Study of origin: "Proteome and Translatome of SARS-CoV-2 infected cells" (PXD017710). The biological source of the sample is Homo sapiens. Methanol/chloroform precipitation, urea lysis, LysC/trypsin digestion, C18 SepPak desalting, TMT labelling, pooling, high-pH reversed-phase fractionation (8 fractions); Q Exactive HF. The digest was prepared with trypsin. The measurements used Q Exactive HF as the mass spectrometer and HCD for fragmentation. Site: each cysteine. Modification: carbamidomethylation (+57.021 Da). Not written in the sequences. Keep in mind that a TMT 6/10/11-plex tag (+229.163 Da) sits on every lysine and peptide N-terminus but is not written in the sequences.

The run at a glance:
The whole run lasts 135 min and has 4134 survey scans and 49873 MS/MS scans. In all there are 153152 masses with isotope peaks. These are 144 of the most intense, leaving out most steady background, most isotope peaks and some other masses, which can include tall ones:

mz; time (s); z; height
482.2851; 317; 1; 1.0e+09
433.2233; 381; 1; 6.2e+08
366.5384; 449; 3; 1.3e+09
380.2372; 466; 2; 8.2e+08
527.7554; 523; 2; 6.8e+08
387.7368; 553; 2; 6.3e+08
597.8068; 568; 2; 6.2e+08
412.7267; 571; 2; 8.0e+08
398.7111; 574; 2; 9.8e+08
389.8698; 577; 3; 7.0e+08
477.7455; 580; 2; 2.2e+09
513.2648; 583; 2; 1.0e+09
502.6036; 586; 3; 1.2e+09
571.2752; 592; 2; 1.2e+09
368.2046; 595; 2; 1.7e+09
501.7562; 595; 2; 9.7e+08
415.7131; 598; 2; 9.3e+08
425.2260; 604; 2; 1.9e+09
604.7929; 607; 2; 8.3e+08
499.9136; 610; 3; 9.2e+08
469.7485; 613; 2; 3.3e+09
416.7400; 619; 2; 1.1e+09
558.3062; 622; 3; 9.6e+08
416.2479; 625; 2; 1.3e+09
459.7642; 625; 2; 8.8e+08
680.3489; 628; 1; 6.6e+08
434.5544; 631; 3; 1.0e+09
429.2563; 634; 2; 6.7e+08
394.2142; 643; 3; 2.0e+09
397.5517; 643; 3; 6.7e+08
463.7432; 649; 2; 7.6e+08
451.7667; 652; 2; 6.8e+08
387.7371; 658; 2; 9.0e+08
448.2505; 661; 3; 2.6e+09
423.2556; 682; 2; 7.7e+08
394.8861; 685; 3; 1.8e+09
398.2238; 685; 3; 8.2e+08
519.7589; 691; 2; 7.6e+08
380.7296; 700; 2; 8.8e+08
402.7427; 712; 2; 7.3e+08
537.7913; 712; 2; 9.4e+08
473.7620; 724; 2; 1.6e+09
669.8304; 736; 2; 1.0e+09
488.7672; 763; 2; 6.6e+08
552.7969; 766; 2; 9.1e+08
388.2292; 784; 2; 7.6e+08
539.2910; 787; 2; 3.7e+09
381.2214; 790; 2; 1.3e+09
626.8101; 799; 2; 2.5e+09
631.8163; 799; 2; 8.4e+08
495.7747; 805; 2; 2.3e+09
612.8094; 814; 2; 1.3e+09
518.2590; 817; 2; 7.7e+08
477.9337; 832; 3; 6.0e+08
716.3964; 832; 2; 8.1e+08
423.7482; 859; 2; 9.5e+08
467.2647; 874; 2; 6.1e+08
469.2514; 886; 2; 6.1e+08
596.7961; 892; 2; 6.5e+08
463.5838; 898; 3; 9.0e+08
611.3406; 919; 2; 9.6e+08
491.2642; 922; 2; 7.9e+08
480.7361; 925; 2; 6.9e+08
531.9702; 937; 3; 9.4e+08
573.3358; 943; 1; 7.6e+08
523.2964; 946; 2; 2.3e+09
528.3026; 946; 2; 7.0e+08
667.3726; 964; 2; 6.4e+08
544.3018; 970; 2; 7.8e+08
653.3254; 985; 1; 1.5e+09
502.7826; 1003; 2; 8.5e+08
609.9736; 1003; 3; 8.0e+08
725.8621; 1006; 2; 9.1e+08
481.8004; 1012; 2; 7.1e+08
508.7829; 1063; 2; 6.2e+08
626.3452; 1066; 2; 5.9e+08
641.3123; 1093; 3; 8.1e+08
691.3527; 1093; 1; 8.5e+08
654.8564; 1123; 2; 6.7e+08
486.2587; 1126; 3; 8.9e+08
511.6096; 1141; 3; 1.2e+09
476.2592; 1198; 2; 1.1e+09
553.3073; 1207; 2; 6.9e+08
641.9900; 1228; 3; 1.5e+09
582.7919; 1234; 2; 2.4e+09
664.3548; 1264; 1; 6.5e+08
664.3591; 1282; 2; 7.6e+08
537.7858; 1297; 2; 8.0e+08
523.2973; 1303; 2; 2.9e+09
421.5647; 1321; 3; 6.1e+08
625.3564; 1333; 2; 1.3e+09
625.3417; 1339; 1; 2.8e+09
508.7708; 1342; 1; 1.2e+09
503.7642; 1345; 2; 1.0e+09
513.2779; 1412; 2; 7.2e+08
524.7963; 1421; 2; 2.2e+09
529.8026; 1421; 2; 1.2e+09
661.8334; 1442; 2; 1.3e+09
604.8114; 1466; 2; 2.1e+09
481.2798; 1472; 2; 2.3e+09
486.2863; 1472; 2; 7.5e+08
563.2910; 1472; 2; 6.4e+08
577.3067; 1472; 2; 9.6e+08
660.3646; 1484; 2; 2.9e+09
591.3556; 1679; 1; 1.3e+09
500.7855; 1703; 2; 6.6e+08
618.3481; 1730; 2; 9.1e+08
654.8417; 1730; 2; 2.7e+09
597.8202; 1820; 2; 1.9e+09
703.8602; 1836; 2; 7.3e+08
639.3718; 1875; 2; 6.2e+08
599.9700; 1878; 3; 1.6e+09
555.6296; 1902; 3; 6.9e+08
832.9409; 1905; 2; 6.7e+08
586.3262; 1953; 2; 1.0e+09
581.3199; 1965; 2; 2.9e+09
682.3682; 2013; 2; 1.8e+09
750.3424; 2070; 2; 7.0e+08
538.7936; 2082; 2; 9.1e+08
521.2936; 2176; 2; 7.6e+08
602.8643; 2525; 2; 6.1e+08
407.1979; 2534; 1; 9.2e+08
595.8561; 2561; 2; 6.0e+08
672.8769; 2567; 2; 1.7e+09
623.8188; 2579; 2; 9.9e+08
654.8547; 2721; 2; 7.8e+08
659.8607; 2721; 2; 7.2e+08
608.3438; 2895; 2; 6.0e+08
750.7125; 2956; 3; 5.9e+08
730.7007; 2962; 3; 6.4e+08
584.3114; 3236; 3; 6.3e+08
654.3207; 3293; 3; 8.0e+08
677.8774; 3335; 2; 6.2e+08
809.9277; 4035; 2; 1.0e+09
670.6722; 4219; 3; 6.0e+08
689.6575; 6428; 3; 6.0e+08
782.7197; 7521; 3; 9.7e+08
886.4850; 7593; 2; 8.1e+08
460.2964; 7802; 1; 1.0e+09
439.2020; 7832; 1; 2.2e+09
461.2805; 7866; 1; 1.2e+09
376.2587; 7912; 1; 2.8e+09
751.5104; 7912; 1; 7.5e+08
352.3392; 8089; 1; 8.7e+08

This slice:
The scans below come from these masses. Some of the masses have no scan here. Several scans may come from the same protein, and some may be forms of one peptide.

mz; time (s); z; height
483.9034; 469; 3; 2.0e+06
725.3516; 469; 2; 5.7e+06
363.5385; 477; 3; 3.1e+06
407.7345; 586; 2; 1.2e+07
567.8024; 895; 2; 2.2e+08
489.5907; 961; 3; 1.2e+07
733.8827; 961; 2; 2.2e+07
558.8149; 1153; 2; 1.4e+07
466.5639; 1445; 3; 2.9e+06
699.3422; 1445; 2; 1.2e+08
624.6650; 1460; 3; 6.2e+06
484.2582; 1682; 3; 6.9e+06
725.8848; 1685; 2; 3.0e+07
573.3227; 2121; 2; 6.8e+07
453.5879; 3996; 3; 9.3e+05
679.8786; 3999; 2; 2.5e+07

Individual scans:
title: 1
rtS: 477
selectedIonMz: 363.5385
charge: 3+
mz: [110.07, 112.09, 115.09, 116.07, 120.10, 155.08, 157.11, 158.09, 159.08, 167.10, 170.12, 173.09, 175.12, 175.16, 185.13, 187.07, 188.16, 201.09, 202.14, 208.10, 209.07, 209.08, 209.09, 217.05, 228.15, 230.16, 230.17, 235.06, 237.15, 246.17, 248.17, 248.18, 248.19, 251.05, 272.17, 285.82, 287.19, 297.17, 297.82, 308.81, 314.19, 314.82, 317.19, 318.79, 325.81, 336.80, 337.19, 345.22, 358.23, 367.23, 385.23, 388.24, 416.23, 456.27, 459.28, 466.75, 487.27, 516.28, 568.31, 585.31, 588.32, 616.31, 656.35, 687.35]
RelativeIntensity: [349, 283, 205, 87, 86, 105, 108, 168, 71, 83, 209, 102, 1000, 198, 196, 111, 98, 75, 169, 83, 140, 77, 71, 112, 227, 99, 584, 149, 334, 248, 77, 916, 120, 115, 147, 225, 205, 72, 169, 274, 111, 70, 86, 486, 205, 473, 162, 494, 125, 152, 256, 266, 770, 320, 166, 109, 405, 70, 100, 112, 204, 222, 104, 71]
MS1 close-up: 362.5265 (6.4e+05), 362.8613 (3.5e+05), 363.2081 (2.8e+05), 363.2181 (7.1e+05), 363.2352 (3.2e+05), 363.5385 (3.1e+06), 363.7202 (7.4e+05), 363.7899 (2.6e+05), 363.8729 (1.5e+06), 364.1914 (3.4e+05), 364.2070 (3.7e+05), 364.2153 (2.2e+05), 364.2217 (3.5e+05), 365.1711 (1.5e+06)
First choice: GEAEAARR
Confidence: 0.90
Lower-ranked matches: -
Protein: Plectin (PLEC, Q15149)
Explained peaks: [(175.12, "y1"), (416.23, "b2"), (230.17, "cleaved tag"), (487.27, "b3"), (237.15, "y4 2+"), (456.27, "y4-NH3"), (112.09, "imm. R-NH3"), (388.24, "a2"), (385.23, "y3-NH3"), (616.31, "b4"), (287.19, "b1"), (588.32, "a4"), (158.09, "y1-NH3"), (459.28, "a3"), (337.19, "y6 2+"), (585.31, "y5-NH3"), (314.19, "y2-NH3"), (157.11, "y1-H2O"), (656.35, "y6-NH3"), (687.35, "b5")]

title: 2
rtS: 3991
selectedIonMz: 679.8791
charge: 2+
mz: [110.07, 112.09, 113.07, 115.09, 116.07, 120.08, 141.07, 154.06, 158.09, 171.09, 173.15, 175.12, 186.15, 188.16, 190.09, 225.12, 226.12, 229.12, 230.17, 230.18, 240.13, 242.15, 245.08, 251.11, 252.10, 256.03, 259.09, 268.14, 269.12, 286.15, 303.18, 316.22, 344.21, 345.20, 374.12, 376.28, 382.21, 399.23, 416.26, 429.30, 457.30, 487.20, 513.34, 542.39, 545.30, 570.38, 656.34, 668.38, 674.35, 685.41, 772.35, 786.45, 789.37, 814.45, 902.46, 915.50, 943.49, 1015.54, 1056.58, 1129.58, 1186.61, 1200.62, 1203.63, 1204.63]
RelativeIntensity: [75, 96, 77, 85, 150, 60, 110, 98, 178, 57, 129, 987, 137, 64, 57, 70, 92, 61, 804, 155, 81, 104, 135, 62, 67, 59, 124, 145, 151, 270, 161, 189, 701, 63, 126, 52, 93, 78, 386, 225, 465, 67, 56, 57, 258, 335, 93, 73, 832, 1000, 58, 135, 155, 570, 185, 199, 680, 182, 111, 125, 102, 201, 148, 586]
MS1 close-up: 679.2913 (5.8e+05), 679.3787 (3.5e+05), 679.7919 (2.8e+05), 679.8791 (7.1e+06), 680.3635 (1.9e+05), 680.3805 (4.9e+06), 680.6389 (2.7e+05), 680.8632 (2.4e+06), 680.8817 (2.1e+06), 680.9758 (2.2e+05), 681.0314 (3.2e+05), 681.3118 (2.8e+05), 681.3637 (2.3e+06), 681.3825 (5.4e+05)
First choice: NLLDEELQR
Confidence: 0.99
Lower-ranked matches: -
Protein: Plectin (PLEC, Q15149)
Explained peaks: [(685.41, "b4"), (175.12, "y1"), (674.35, "y5"), (230.17, "cleaved tag"), (344.21, "b1"), (943.49, "b6"), (814.45, "b5"), (457.30, "b2"), (416.26, "y3"), (570.38, "b3"), (286.15, "y2-NH3"), (545.30, "y4"), (429.30, "a2"), (915.50, "a6"), (316.22, "a1"), (902.46, "y7"), (1015.54, "y8"), (158.09, "y1-NH3"), (303.18, "y2"), (789.37, "y6"), (786.45, "a5"), (245.08, "internal DE"), (374.12, "internal DEE"), (259.09, "internal EE"), (1056.58, "b7"), (242.15, "internal LQ"), (112.09, "imm. R-NH3"), (656.34, "y5-H2O"), (399.23, "y3-NH3"), (668.38, "b4-NH3"), (487.20, "internal LDEE"), (229.12, "internal LD"), (772.35, "y6-NH3"), (542.39, "a3")]

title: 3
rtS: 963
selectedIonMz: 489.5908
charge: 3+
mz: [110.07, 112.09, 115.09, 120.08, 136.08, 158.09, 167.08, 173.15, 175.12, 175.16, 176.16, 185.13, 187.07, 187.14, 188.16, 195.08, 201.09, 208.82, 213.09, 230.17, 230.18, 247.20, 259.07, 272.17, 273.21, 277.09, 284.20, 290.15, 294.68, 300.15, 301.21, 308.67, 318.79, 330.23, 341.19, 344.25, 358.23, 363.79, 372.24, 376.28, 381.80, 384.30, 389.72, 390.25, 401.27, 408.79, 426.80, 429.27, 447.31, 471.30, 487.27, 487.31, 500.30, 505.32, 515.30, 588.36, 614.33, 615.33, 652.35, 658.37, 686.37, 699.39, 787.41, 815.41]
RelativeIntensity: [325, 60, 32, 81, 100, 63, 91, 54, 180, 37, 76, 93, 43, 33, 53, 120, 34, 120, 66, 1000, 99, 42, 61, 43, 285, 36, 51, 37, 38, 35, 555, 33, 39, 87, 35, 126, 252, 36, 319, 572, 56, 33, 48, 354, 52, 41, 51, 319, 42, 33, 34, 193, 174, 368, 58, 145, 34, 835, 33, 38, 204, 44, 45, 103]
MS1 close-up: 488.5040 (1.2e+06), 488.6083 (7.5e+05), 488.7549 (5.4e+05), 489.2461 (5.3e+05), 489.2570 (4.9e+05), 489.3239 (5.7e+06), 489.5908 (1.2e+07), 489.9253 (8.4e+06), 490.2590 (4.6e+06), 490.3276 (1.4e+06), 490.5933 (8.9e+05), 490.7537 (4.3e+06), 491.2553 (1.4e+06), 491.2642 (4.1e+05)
First choice: QAADAEM[+15.9949]EK
Confidence: 0.99
Lower-ranked matches: -
Protein: Plectin (PLEC, Q15149)
Explained peaks: [(230.17, "cleaved tag"), (615.33, "b4"), (376.28, "y1"), (505.32, "y2"), (429.27, "b2"), (358.23, "b1"), (686.37, "b5"), (487.31, "y2-H2O"), (500.30, "b3"), (588.36, "y3-CH4SO"), (815.41, "b6"), (330.23, "a1"), (401.27, "a2"), (787.41, "a6"), (658.37, "a5"), (652.35, "y3")]

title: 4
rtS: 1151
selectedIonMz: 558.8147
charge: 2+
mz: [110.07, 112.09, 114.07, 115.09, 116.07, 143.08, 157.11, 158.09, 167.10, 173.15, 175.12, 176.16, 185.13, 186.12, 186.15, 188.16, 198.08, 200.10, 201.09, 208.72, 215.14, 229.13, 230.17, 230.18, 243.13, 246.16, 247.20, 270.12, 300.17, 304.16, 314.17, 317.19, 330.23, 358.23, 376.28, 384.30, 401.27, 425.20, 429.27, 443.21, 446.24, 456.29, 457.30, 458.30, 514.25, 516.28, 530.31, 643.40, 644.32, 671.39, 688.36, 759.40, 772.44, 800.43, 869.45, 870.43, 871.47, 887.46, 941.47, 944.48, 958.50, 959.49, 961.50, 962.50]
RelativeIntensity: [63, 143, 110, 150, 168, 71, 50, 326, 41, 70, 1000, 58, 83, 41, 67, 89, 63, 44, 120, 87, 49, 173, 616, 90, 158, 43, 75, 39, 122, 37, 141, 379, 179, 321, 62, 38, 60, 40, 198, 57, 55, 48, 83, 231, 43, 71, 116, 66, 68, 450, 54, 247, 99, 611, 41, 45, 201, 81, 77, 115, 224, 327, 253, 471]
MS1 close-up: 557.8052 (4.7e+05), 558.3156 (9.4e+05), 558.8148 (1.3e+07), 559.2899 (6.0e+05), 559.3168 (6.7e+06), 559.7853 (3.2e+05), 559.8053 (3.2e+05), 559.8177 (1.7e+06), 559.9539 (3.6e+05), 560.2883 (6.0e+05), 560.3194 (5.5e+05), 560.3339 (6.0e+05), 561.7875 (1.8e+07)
First choice: QAELEAAR
Confidence: 0.99
Lower-ranked matches: -
Protein: Plectin (PLEC, Q15149) (or a close relative)
Explained peaks: [(175.12, "y1"), (230.17, "cleaved tag"), (800.43, "b5"), (671.39, "b4"), (317.19, "y3"), (158.09, "y1-NH3"), (358.23, "b1"), (759.40, "y7"), (871.47, "b6"), (429.27, "b2"), (330.23, "a1"), (229.13, "y2-NH3"), (243.13, "internal EL"), (115.09, "internal AA-CO"), (112.09, "imm. R-NH3"), (314.17, "internal AEL"), (300.17, "y3-NH3"), (201.09, "internal AE"), (530.31, "a3"), (772.44, "a5"), (143.08, "internal AA"), (643.40, "a4"), (401.27, "a2"), (443.21, "internal AELE"), (446.24, "y4"), (688.36, "y6"), (157.11, "y1-H2O"), (215.14, "internal EL-CO"), (246.16, "y2")]

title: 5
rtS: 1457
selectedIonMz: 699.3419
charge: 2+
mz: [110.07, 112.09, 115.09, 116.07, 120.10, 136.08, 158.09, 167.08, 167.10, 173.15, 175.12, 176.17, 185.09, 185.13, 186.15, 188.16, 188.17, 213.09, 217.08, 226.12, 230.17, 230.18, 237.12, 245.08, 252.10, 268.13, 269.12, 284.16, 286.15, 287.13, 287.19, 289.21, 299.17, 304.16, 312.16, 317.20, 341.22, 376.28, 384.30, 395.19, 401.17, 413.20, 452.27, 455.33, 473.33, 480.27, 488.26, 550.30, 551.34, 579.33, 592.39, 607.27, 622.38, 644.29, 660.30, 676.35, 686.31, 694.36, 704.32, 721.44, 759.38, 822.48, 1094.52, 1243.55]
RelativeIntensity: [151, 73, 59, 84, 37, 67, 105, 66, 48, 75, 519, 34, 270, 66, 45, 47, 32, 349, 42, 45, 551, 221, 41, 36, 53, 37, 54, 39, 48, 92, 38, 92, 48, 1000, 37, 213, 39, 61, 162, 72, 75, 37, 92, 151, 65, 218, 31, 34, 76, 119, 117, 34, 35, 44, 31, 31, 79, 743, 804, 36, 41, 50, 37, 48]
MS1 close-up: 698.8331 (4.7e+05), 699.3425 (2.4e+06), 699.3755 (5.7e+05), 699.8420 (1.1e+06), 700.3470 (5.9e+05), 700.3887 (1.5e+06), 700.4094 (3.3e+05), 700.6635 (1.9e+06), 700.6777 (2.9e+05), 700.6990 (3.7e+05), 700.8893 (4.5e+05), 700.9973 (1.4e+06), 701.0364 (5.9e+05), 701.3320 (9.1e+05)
First choice: SYVDPSTDER
Confidence: 0.99
Lower-ranked matches: -
Protein: Plectin (PLEC, Q15149)
Explained peaks: [(304.16, "y2"), (704.32, "y6"), (694.36, "b4"), (230.17, "cleaved tag"), (175.12, "y1"), (213.09, "internal DP"), (185.09, "internal PS"), (480.27, "b2"), (317.20, "b1"), (579.33, "b3"), (158.09, "y1-NH3"), (452.27, "a2"), (289.21, "a1"), (287.13, "y2-NH3"), (686.31, "y6-H2O"), (551.34, "a3"), (401.17, "internal DPST"), (112.09, "imm. R-NH3"), (136.08, "imm. Y"), (167.08, "internal PS-H2O"), (286.15, "y2-H2O"), (217.08, "internal TD"), (1094.52, "b8"), (312.16, "internal VDP"), (245.08, "internal DE"), (607.27, "y5"), (676.35, "b4-H2O")]

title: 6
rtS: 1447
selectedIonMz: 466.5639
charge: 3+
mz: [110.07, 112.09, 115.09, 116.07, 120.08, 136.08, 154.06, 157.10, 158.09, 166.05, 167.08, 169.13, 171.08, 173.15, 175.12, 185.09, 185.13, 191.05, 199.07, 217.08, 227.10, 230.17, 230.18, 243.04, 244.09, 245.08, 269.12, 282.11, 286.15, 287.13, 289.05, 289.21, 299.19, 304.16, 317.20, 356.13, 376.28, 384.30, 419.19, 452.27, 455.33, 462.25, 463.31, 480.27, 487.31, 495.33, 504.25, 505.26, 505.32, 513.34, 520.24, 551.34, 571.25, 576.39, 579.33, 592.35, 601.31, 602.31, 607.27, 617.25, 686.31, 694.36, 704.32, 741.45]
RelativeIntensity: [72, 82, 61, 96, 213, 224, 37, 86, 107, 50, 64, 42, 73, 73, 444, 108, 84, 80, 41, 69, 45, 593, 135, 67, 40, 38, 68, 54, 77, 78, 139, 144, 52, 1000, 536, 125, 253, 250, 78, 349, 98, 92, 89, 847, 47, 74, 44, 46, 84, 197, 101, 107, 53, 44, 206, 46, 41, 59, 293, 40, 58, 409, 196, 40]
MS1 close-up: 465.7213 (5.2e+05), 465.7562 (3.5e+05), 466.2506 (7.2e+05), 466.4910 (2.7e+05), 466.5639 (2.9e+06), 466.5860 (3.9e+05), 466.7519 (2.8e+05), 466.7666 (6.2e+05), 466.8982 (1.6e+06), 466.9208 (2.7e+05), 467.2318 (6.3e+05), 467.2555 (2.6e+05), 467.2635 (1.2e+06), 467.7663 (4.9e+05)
Same neutral mass as scan 5, in a different charge state and at about the same time. The peaks in common include scan 5's b1, b2, b3, b4, y1, y2, y5 and y6.
First choice: SYVDPSTDER
Confidence: 0.99
Lower-ranked matches: -
Protein: Plectin (PLEC, Q15149)
Explained peaks: [(304.16, "y2"), (480.27, "b2"), (230.17, "cleaved tag"), (317.20, "b1"), (175.12, "y1"), (694.36, "b4"), (452.27, "a2"), (607.27, "y5"), (136.08, "imm. Y"), (579.33, "b3"), (704.32, "y6"), (289.21, "a1"), (185.09, "internal PS"), (158.09, "y1-NH3"), (551.34, "a3"), (520.24, "y4"), (462.25, "b2-H2O"), (157.10, "internal PS-CO"), (112.09, "imm. R-NH3"), (287.13, "y2-NH3"), (419.19, "y3"), (286.15, "y2-H2O"), (217.08, "internal TD"), (167.08, "internal PS-H2O"), (686.31, "y6-H2O"), (199.07, "internal TD-H2O"), (245.08, "internal DE")]

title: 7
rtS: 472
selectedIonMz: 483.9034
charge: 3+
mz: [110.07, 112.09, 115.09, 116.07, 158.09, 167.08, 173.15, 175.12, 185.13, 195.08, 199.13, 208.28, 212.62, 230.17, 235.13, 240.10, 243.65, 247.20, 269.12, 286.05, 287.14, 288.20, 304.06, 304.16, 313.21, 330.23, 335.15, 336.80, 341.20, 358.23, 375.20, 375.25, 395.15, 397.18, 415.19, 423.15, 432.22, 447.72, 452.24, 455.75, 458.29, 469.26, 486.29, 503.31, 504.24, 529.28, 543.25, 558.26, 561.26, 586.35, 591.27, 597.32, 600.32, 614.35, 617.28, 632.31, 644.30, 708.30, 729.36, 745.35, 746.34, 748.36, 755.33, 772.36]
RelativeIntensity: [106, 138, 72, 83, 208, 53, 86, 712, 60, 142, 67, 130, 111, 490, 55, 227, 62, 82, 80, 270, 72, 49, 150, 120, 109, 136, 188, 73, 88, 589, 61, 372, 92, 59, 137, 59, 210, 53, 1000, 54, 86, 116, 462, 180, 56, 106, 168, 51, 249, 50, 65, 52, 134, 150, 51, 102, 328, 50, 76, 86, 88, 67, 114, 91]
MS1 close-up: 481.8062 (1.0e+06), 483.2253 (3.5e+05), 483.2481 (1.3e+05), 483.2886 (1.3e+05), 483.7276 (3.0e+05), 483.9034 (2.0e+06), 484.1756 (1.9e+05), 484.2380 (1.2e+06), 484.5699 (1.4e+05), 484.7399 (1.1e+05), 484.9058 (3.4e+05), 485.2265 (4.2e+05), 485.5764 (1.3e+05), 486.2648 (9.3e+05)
First choice: QQQQM[+15.9949]EQER
Confidence: 0.99
Lower-ranked matches: -
Protein: Plectin (PLEC, Q15149)
Explained peaks: [(175.12, "y1"), (358.23, "b1"), (230.17, "cleaved tag"), (486.29, "b2"), (644.30, "y5-CH4SO"), (561.26, "y4"), (432.22, "y3"), (158.09, "y1-NH3"), (543.25, "y4-H2O"), (614.35, "b3"), (112.09, "imm. R-NH3"), (415.19, "y3-NH3"), (330.23, "a1"), (304.16, "y2"), (469.26, "b2-NH3"), (772.36, "y6-CH4SO"), (458.29, "a2"), (287.14, "y2-NH3"), (597.32, "b3-NH3"), (586.35, "a3"), (708.30, "y5")]

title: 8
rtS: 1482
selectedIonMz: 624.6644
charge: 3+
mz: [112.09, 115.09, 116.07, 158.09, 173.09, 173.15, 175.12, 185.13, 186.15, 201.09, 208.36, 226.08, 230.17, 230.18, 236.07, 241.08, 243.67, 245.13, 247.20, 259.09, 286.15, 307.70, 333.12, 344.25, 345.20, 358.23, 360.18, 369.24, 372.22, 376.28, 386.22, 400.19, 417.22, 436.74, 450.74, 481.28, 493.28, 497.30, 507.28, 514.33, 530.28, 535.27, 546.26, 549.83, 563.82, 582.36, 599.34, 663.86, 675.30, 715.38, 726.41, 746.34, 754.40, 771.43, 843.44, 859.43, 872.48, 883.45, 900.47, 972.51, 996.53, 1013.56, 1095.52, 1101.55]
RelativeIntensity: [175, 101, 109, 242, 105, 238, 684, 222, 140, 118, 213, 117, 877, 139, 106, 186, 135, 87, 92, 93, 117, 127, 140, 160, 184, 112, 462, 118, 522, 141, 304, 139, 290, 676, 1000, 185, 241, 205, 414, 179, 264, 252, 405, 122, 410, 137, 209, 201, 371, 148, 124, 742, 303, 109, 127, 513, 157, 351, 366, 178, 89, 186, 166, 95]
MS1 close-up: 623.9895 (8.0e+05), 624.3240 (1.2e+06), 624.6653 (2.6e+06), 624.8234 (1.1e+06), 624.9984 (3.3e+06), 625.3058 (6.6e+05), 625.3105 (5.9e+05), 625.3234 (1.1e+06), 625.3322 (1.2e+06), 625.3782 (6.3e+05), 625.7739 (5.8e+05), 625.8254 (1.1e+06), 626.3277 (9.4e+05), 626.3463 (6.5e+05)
First choice: RQQEELLAEENQR
Confidence: 0.99
Lower-ranked matches: -
Protein: Plectin (PLEC, Q15149)
Explained peaks: [(450.74, "b5 2+"), (230.17, "cleaved tag"), (746.34, "y6"), (175.12, "y1"), (859.43, "y7"), (507.28, "b6 2+"), (563.82, "b7 2+"), (546.26, "y4"), (675.30, "y5"), (900.47, "b5"), (883.45, "b5-NH3"), (386.22, "b4 2+"), (754.40, "b4-NH3"), (417.22, "y3"), (158.09, "y1-NH3"), (185.13, "internal LA"), (599.34, "b8 2+"), (497.30, "b2-NH3"), (663.86, "b9 2+"), (1013.56, "b6"), (241.08, "internal EE-H2O"), (514.33, "b2"), (972.51, "y8"), (112.09, "imm. R-NH3"), (872.48, "a5"), (400.19, "y3-NH3"), (201.09, "internal AE"), (286.15, "y2-NH3"), (771.43, "b4"), (173.09, "internal AE-CO"), (1101.55, "y9"), (259.09, "internal EE"), (996.53, "b6-NH3")]

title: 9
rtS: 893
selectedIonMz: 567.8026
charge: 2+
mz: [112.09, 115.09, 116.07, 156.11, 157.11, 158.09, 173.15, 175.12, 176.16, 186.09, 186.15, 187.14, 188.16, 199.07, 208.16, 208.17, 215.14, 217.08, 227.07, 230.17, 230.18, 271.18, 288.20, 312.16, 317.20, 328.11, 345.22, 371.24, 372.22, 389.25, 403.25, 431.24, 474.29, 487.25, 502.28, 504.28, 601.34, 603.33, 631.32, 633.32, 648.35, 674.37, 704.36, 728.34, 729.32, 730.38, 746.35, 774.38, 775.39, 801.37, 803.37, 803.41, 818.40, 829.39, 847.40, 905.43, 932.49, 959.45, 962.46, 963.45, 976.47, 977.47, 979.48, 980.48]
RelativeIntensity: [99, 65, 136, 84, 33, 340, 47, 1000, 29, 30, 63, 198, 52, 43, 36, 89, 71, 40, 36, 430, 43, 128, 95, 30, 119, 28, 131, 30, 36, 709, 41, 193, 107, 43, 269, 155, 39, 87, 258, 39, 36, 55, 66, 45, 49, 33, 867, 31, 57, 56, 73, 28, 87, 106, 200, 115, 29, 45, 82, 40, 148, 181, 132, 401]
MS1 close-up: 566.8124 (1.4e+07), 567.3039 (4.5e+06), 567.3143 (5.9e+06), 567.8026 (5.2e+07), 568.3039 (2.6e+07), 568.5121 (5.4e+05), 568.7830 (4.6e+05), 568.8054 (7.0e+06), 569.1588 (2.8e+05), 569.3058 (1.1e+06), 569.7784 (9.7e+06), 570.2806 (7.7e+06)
First choice: SNAEDTLR
Confidence: 0.99
Lower-ranked matches: -
Protein: Plectin (PLEC, Q15149)
Explained peaks: [(175.12, "y1"), (746.35, "b5"), (389.25, "y3"), (230.17, "cleaved tag"), (158.09, "y1-NH3"), (502.28, "b3"), (631.32, "b4"), (847.40, "b6"), (187.14, "internal TL-CO"), (431.24, "b2"), (504.28, "y4"), (271.18, "y2-NH3"), (317.20, "b1"), (474.29, "a3"), (829.39, "b6-H2O"), (112.09, "imm. R-NH3"), (288.20, "y2"), (603.33, "a4"), (818.40, "y7"), (215.14, "internal TL"), (704.36, "y6"), (801.37, "y7-NH3"), (729.32, "b5-NH3"), (728.34, "b5-H2O"), (199.07, "internal DT-H2O"), (487.25, "y4-NH3"), (403.25, "a2"), (217.08, "internal DT"), (633.32, "y5"), (372.22, "y3-NH3"), (157.11, "y1-H2O"), (371.24, "y3-H2O"), (186.09, "internal NA")]

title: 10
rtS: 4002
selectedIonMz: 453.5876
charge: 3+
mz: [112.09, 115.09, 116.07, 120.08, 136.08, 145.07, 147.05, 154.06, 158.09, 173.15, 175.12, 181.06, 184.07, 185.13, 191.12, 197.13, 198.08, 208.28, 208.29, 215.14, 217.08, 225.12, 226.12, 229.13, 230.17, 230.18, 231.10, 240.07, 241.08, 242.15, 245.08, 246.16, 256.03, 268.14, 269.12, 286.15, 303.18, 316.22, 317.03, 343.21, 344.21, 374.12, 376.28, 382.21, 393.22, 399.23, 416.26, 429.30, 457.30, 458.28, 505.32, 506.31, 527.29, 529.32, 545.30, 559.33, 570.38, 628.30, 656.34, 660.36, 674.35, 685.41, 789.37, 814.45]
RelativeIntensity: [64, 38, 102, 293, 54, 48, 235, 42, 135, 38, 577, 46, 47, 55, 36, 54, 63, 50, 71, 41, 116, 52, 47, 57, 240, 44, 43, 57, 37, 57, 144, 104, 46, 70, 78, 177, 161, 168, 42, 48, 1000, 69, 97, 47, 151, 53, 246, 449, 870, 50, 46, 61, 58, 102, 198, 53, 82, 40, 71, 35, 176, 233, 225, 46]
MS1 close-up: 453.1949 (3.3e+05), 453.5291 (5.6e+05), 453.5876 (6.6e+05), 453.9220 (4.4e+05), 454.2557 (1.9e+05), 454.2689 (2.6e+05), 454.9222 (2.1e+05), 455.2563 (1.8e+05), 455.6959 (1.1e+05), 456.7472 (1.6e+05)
The same neutral mass as scan 2, in a different charge state and at about the same time. The peaks in common include scan 2's b4, b5, y1, y2, y3, y4, y5 and y6.
First choice: NLLDEELQR
Confidence: 0.99
Lower-ranked matches: -
Protein: Plectin (PLEC, Q15149)
Explained peaks: [(344.21, "b1"), (457.30, "b2"), (175.12, "y1"), (429.30, "a2"), (416.26, "y3"), (230.17, "cleaved tag"), (685.41, "b4"), (789.37, "y6"), (545.30, "y4"), (286.15, "y2-NH3"), (674.35, "y5"), (316.22, "a1"), (303.18, "y2"), (245.08, "internal DE"), (158.09, "y1-NH3"), (217.08, "internal DE-CO"), (570.38, "b3"), (656.34, "y5-H2O"), (374.12, "internal DEE"), (112.09, "imm. R-NH3"), (527.29, "y4-H2O"), (242.15, "internal LQ"), (399.23, "y3-NH3"), (814.45, "b5")]

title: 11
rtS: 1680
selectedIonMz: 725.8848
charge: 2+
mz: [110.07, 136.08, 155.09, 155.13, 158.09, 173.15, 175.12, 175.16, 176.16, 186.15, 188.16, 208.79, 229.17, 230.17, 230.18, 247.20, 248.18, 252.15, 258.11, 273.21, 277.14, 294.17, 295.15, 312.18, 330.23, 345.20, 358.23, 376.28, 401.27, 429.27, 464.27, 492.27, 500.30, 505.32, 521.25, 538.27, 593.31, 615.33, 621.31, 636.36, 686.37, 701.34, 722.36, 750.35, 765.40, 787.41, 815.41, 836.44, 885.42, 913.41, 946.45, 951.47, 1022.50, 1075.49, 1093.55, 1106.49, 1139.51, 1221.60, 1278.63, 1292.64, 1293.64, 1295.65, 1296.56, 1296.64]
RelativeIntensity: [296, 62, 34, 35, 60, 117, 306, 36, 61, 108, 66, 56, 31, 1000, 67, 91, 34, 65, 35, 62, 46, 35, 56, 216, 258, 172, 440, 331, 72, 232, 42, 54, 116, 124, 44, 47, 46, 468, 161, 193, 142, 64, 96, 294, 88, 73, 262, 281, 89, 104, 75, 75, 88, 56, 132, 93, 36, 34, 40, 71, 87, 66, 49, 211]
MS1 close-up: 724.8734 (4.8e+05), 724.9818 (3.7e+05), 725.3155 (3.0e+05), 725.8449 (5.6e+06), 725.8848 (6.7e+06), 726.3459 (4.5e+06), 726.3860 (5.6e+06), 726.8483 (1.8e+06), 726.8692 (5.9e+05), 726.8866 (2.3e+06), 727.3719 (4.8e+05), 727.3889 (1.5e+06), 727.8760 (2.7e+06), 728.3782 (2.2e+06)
Relative to scan 3, the neutral mass is about 16.00 Da lighter. Recurring here: that scan's b1, b2, b3, b4, b5, b6, y1 and y2. Moved by the same mass: that scan's y3 to 636.36.
First choice: QAADAEMEK
Confidence: 0.99
Lower-ranked matches: -
Protein: Plectin (PLEC, Q15149)
Explained peaks: [(230.17, "cleaved tag"), (615.33, "b4"), (358.23, "b1"), (376.28, "y1"), (836.44, "y5"), (815.41, "b6"), (330.23, "a1"), (429.27, "b2"), (636.36, "y3"), (686.37, "b5"), (1093.55, "y8"), (505.32, "y2"), (500.30, "b3"), (765.40, "y4"), (1022.50, "y7"), (951.47, "y6"), (946.45, "b7"), (787.41, "a6"), (401.27, "a2"), (1075.49, "b8"), (538.27, "y8-H2O 2+"), (258.11, "internal AAD")]
Likely also present: DFEEYPEHR/2 at m/z 725.84, with y1 175.12, y2 312.18, b2 492.27, b3 621.31, y5 701.34, b4 750.35, b5 913.41, y8 1106.49, b7 1139.51

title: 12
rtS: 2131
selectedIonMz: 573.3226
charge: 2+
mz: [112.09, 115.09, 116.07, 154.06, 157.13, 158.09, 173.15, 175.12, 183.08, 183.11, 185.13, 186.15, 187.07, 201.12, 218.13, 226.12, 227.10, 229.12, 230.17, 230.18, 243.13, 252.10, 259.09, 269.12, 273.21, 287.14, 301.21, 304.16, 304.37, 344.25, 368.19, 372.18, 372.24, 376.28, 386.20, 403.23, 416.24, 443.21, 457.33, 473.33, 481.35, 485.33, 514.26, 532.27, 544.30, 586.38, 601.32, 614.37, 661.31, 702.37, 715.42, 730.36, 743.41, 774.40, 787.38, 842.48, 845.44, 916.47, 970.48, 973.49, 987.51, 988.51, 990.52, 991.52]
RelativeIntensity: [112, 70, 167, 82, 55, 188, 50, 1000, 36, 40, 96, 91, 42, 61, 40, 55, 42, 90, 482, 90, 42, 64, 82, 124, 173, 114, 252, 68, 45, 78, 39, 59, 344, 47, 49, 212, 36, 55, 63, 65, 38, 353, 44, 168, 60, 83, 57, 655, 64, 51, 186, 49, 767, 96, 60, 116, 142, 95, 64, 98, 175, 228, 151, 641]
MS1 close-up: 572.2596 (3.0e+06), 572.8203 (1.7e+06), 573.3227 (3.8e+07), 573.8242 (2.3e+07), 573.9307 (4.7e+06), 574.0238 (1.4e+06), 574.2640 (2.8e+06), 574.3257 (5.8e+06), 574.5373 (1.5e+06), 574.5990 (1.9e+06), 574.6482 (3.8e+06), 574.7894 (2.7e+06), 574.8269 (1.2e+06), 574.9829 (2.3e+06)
First choice: AALEEVER
Confidence: 0.99
Lower-ranked matches: -
Protein: Plectin (PLEC, Q15149)
Explained peaks: [(175.12, "y1"), (743.41, "b5"), (614.37, "b4"), (230.17, "cleaved tag"), (485.33, "b3"), (372.24, "b2"), (301.21, "b1"), (403.23, "y3"), (158.09, "y1-NH3"), (715.42, "a5"), (273.21, "a1"), (532.27, "y4"), (845.44, "y7"), (842.48, "b6"), (287.14, "y2-NH3"), (112.09, "imm. R-NH3"), (185.13, "internal AL"), (774.40, "y6"), (229.12, "internal EV"), (586.38, "a4"), (259.09, "internal EE"), (344.25, "a2"), (304.16, "y2"), (661.31, "y5"), (457.33, "a3"), (201.12, "internal EV-CO"), (372.18, "internal LEE"), (157.13, "internal AL-CO"), (443.21, "internal ALEE"), (386.20, "y3-NH3"), (514.26, "y4-H2O"), (243.13, "internal LE")]

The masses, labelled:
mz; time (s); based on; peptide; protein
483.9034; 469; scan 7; QQQQM[+15.9949]EQER; PLEC
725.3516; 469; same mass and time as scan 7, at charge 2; QQQQM[+15.9949]EQER; PLEC
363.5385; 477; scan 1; GEAEAARR; PLEC
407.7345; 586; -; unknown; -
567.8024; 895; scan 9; SNAEDTLR; PLEC
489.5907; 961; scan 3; QAADAEM[+15.9949]EK; PLEC
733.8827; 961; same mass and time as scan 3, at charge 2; QAADAEM[+15.9949]EK; PLEC
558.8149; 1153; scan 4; QAELEAAR; PLEC (or a close relative)
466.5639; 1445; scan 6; SYVDPSTDER; PLEC
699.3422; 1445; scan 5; SYVDPSTDER; PLEC
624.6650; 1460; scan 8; RQQEELLAEENQR; PLEC
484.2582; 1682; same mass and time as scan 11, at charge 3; QAADAEMEK; PLEC
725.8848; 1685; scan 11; QAADAEMEK; PLEC
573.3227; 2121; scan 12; AALEEVER; PLEC
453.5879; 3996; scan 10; NLLDEELQR; PLEC
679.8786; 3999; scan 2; NLLDEELQR; PLEC

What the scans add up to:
- Scans 1, 2, 3, 4, 5, 6, 7, 8, 9, 10, 11 and 12: 9 peptides of Plectin (PLEC, Q15149). These scans cover residues 2090-2097, 2101-2108, 2143-2150, 2218-2225, 2298-2306, 2340-2348, 2674-2682, 2718-2730 and 3982-3991 of its 4684 residues. 1 of the peptides could also come from a close relative.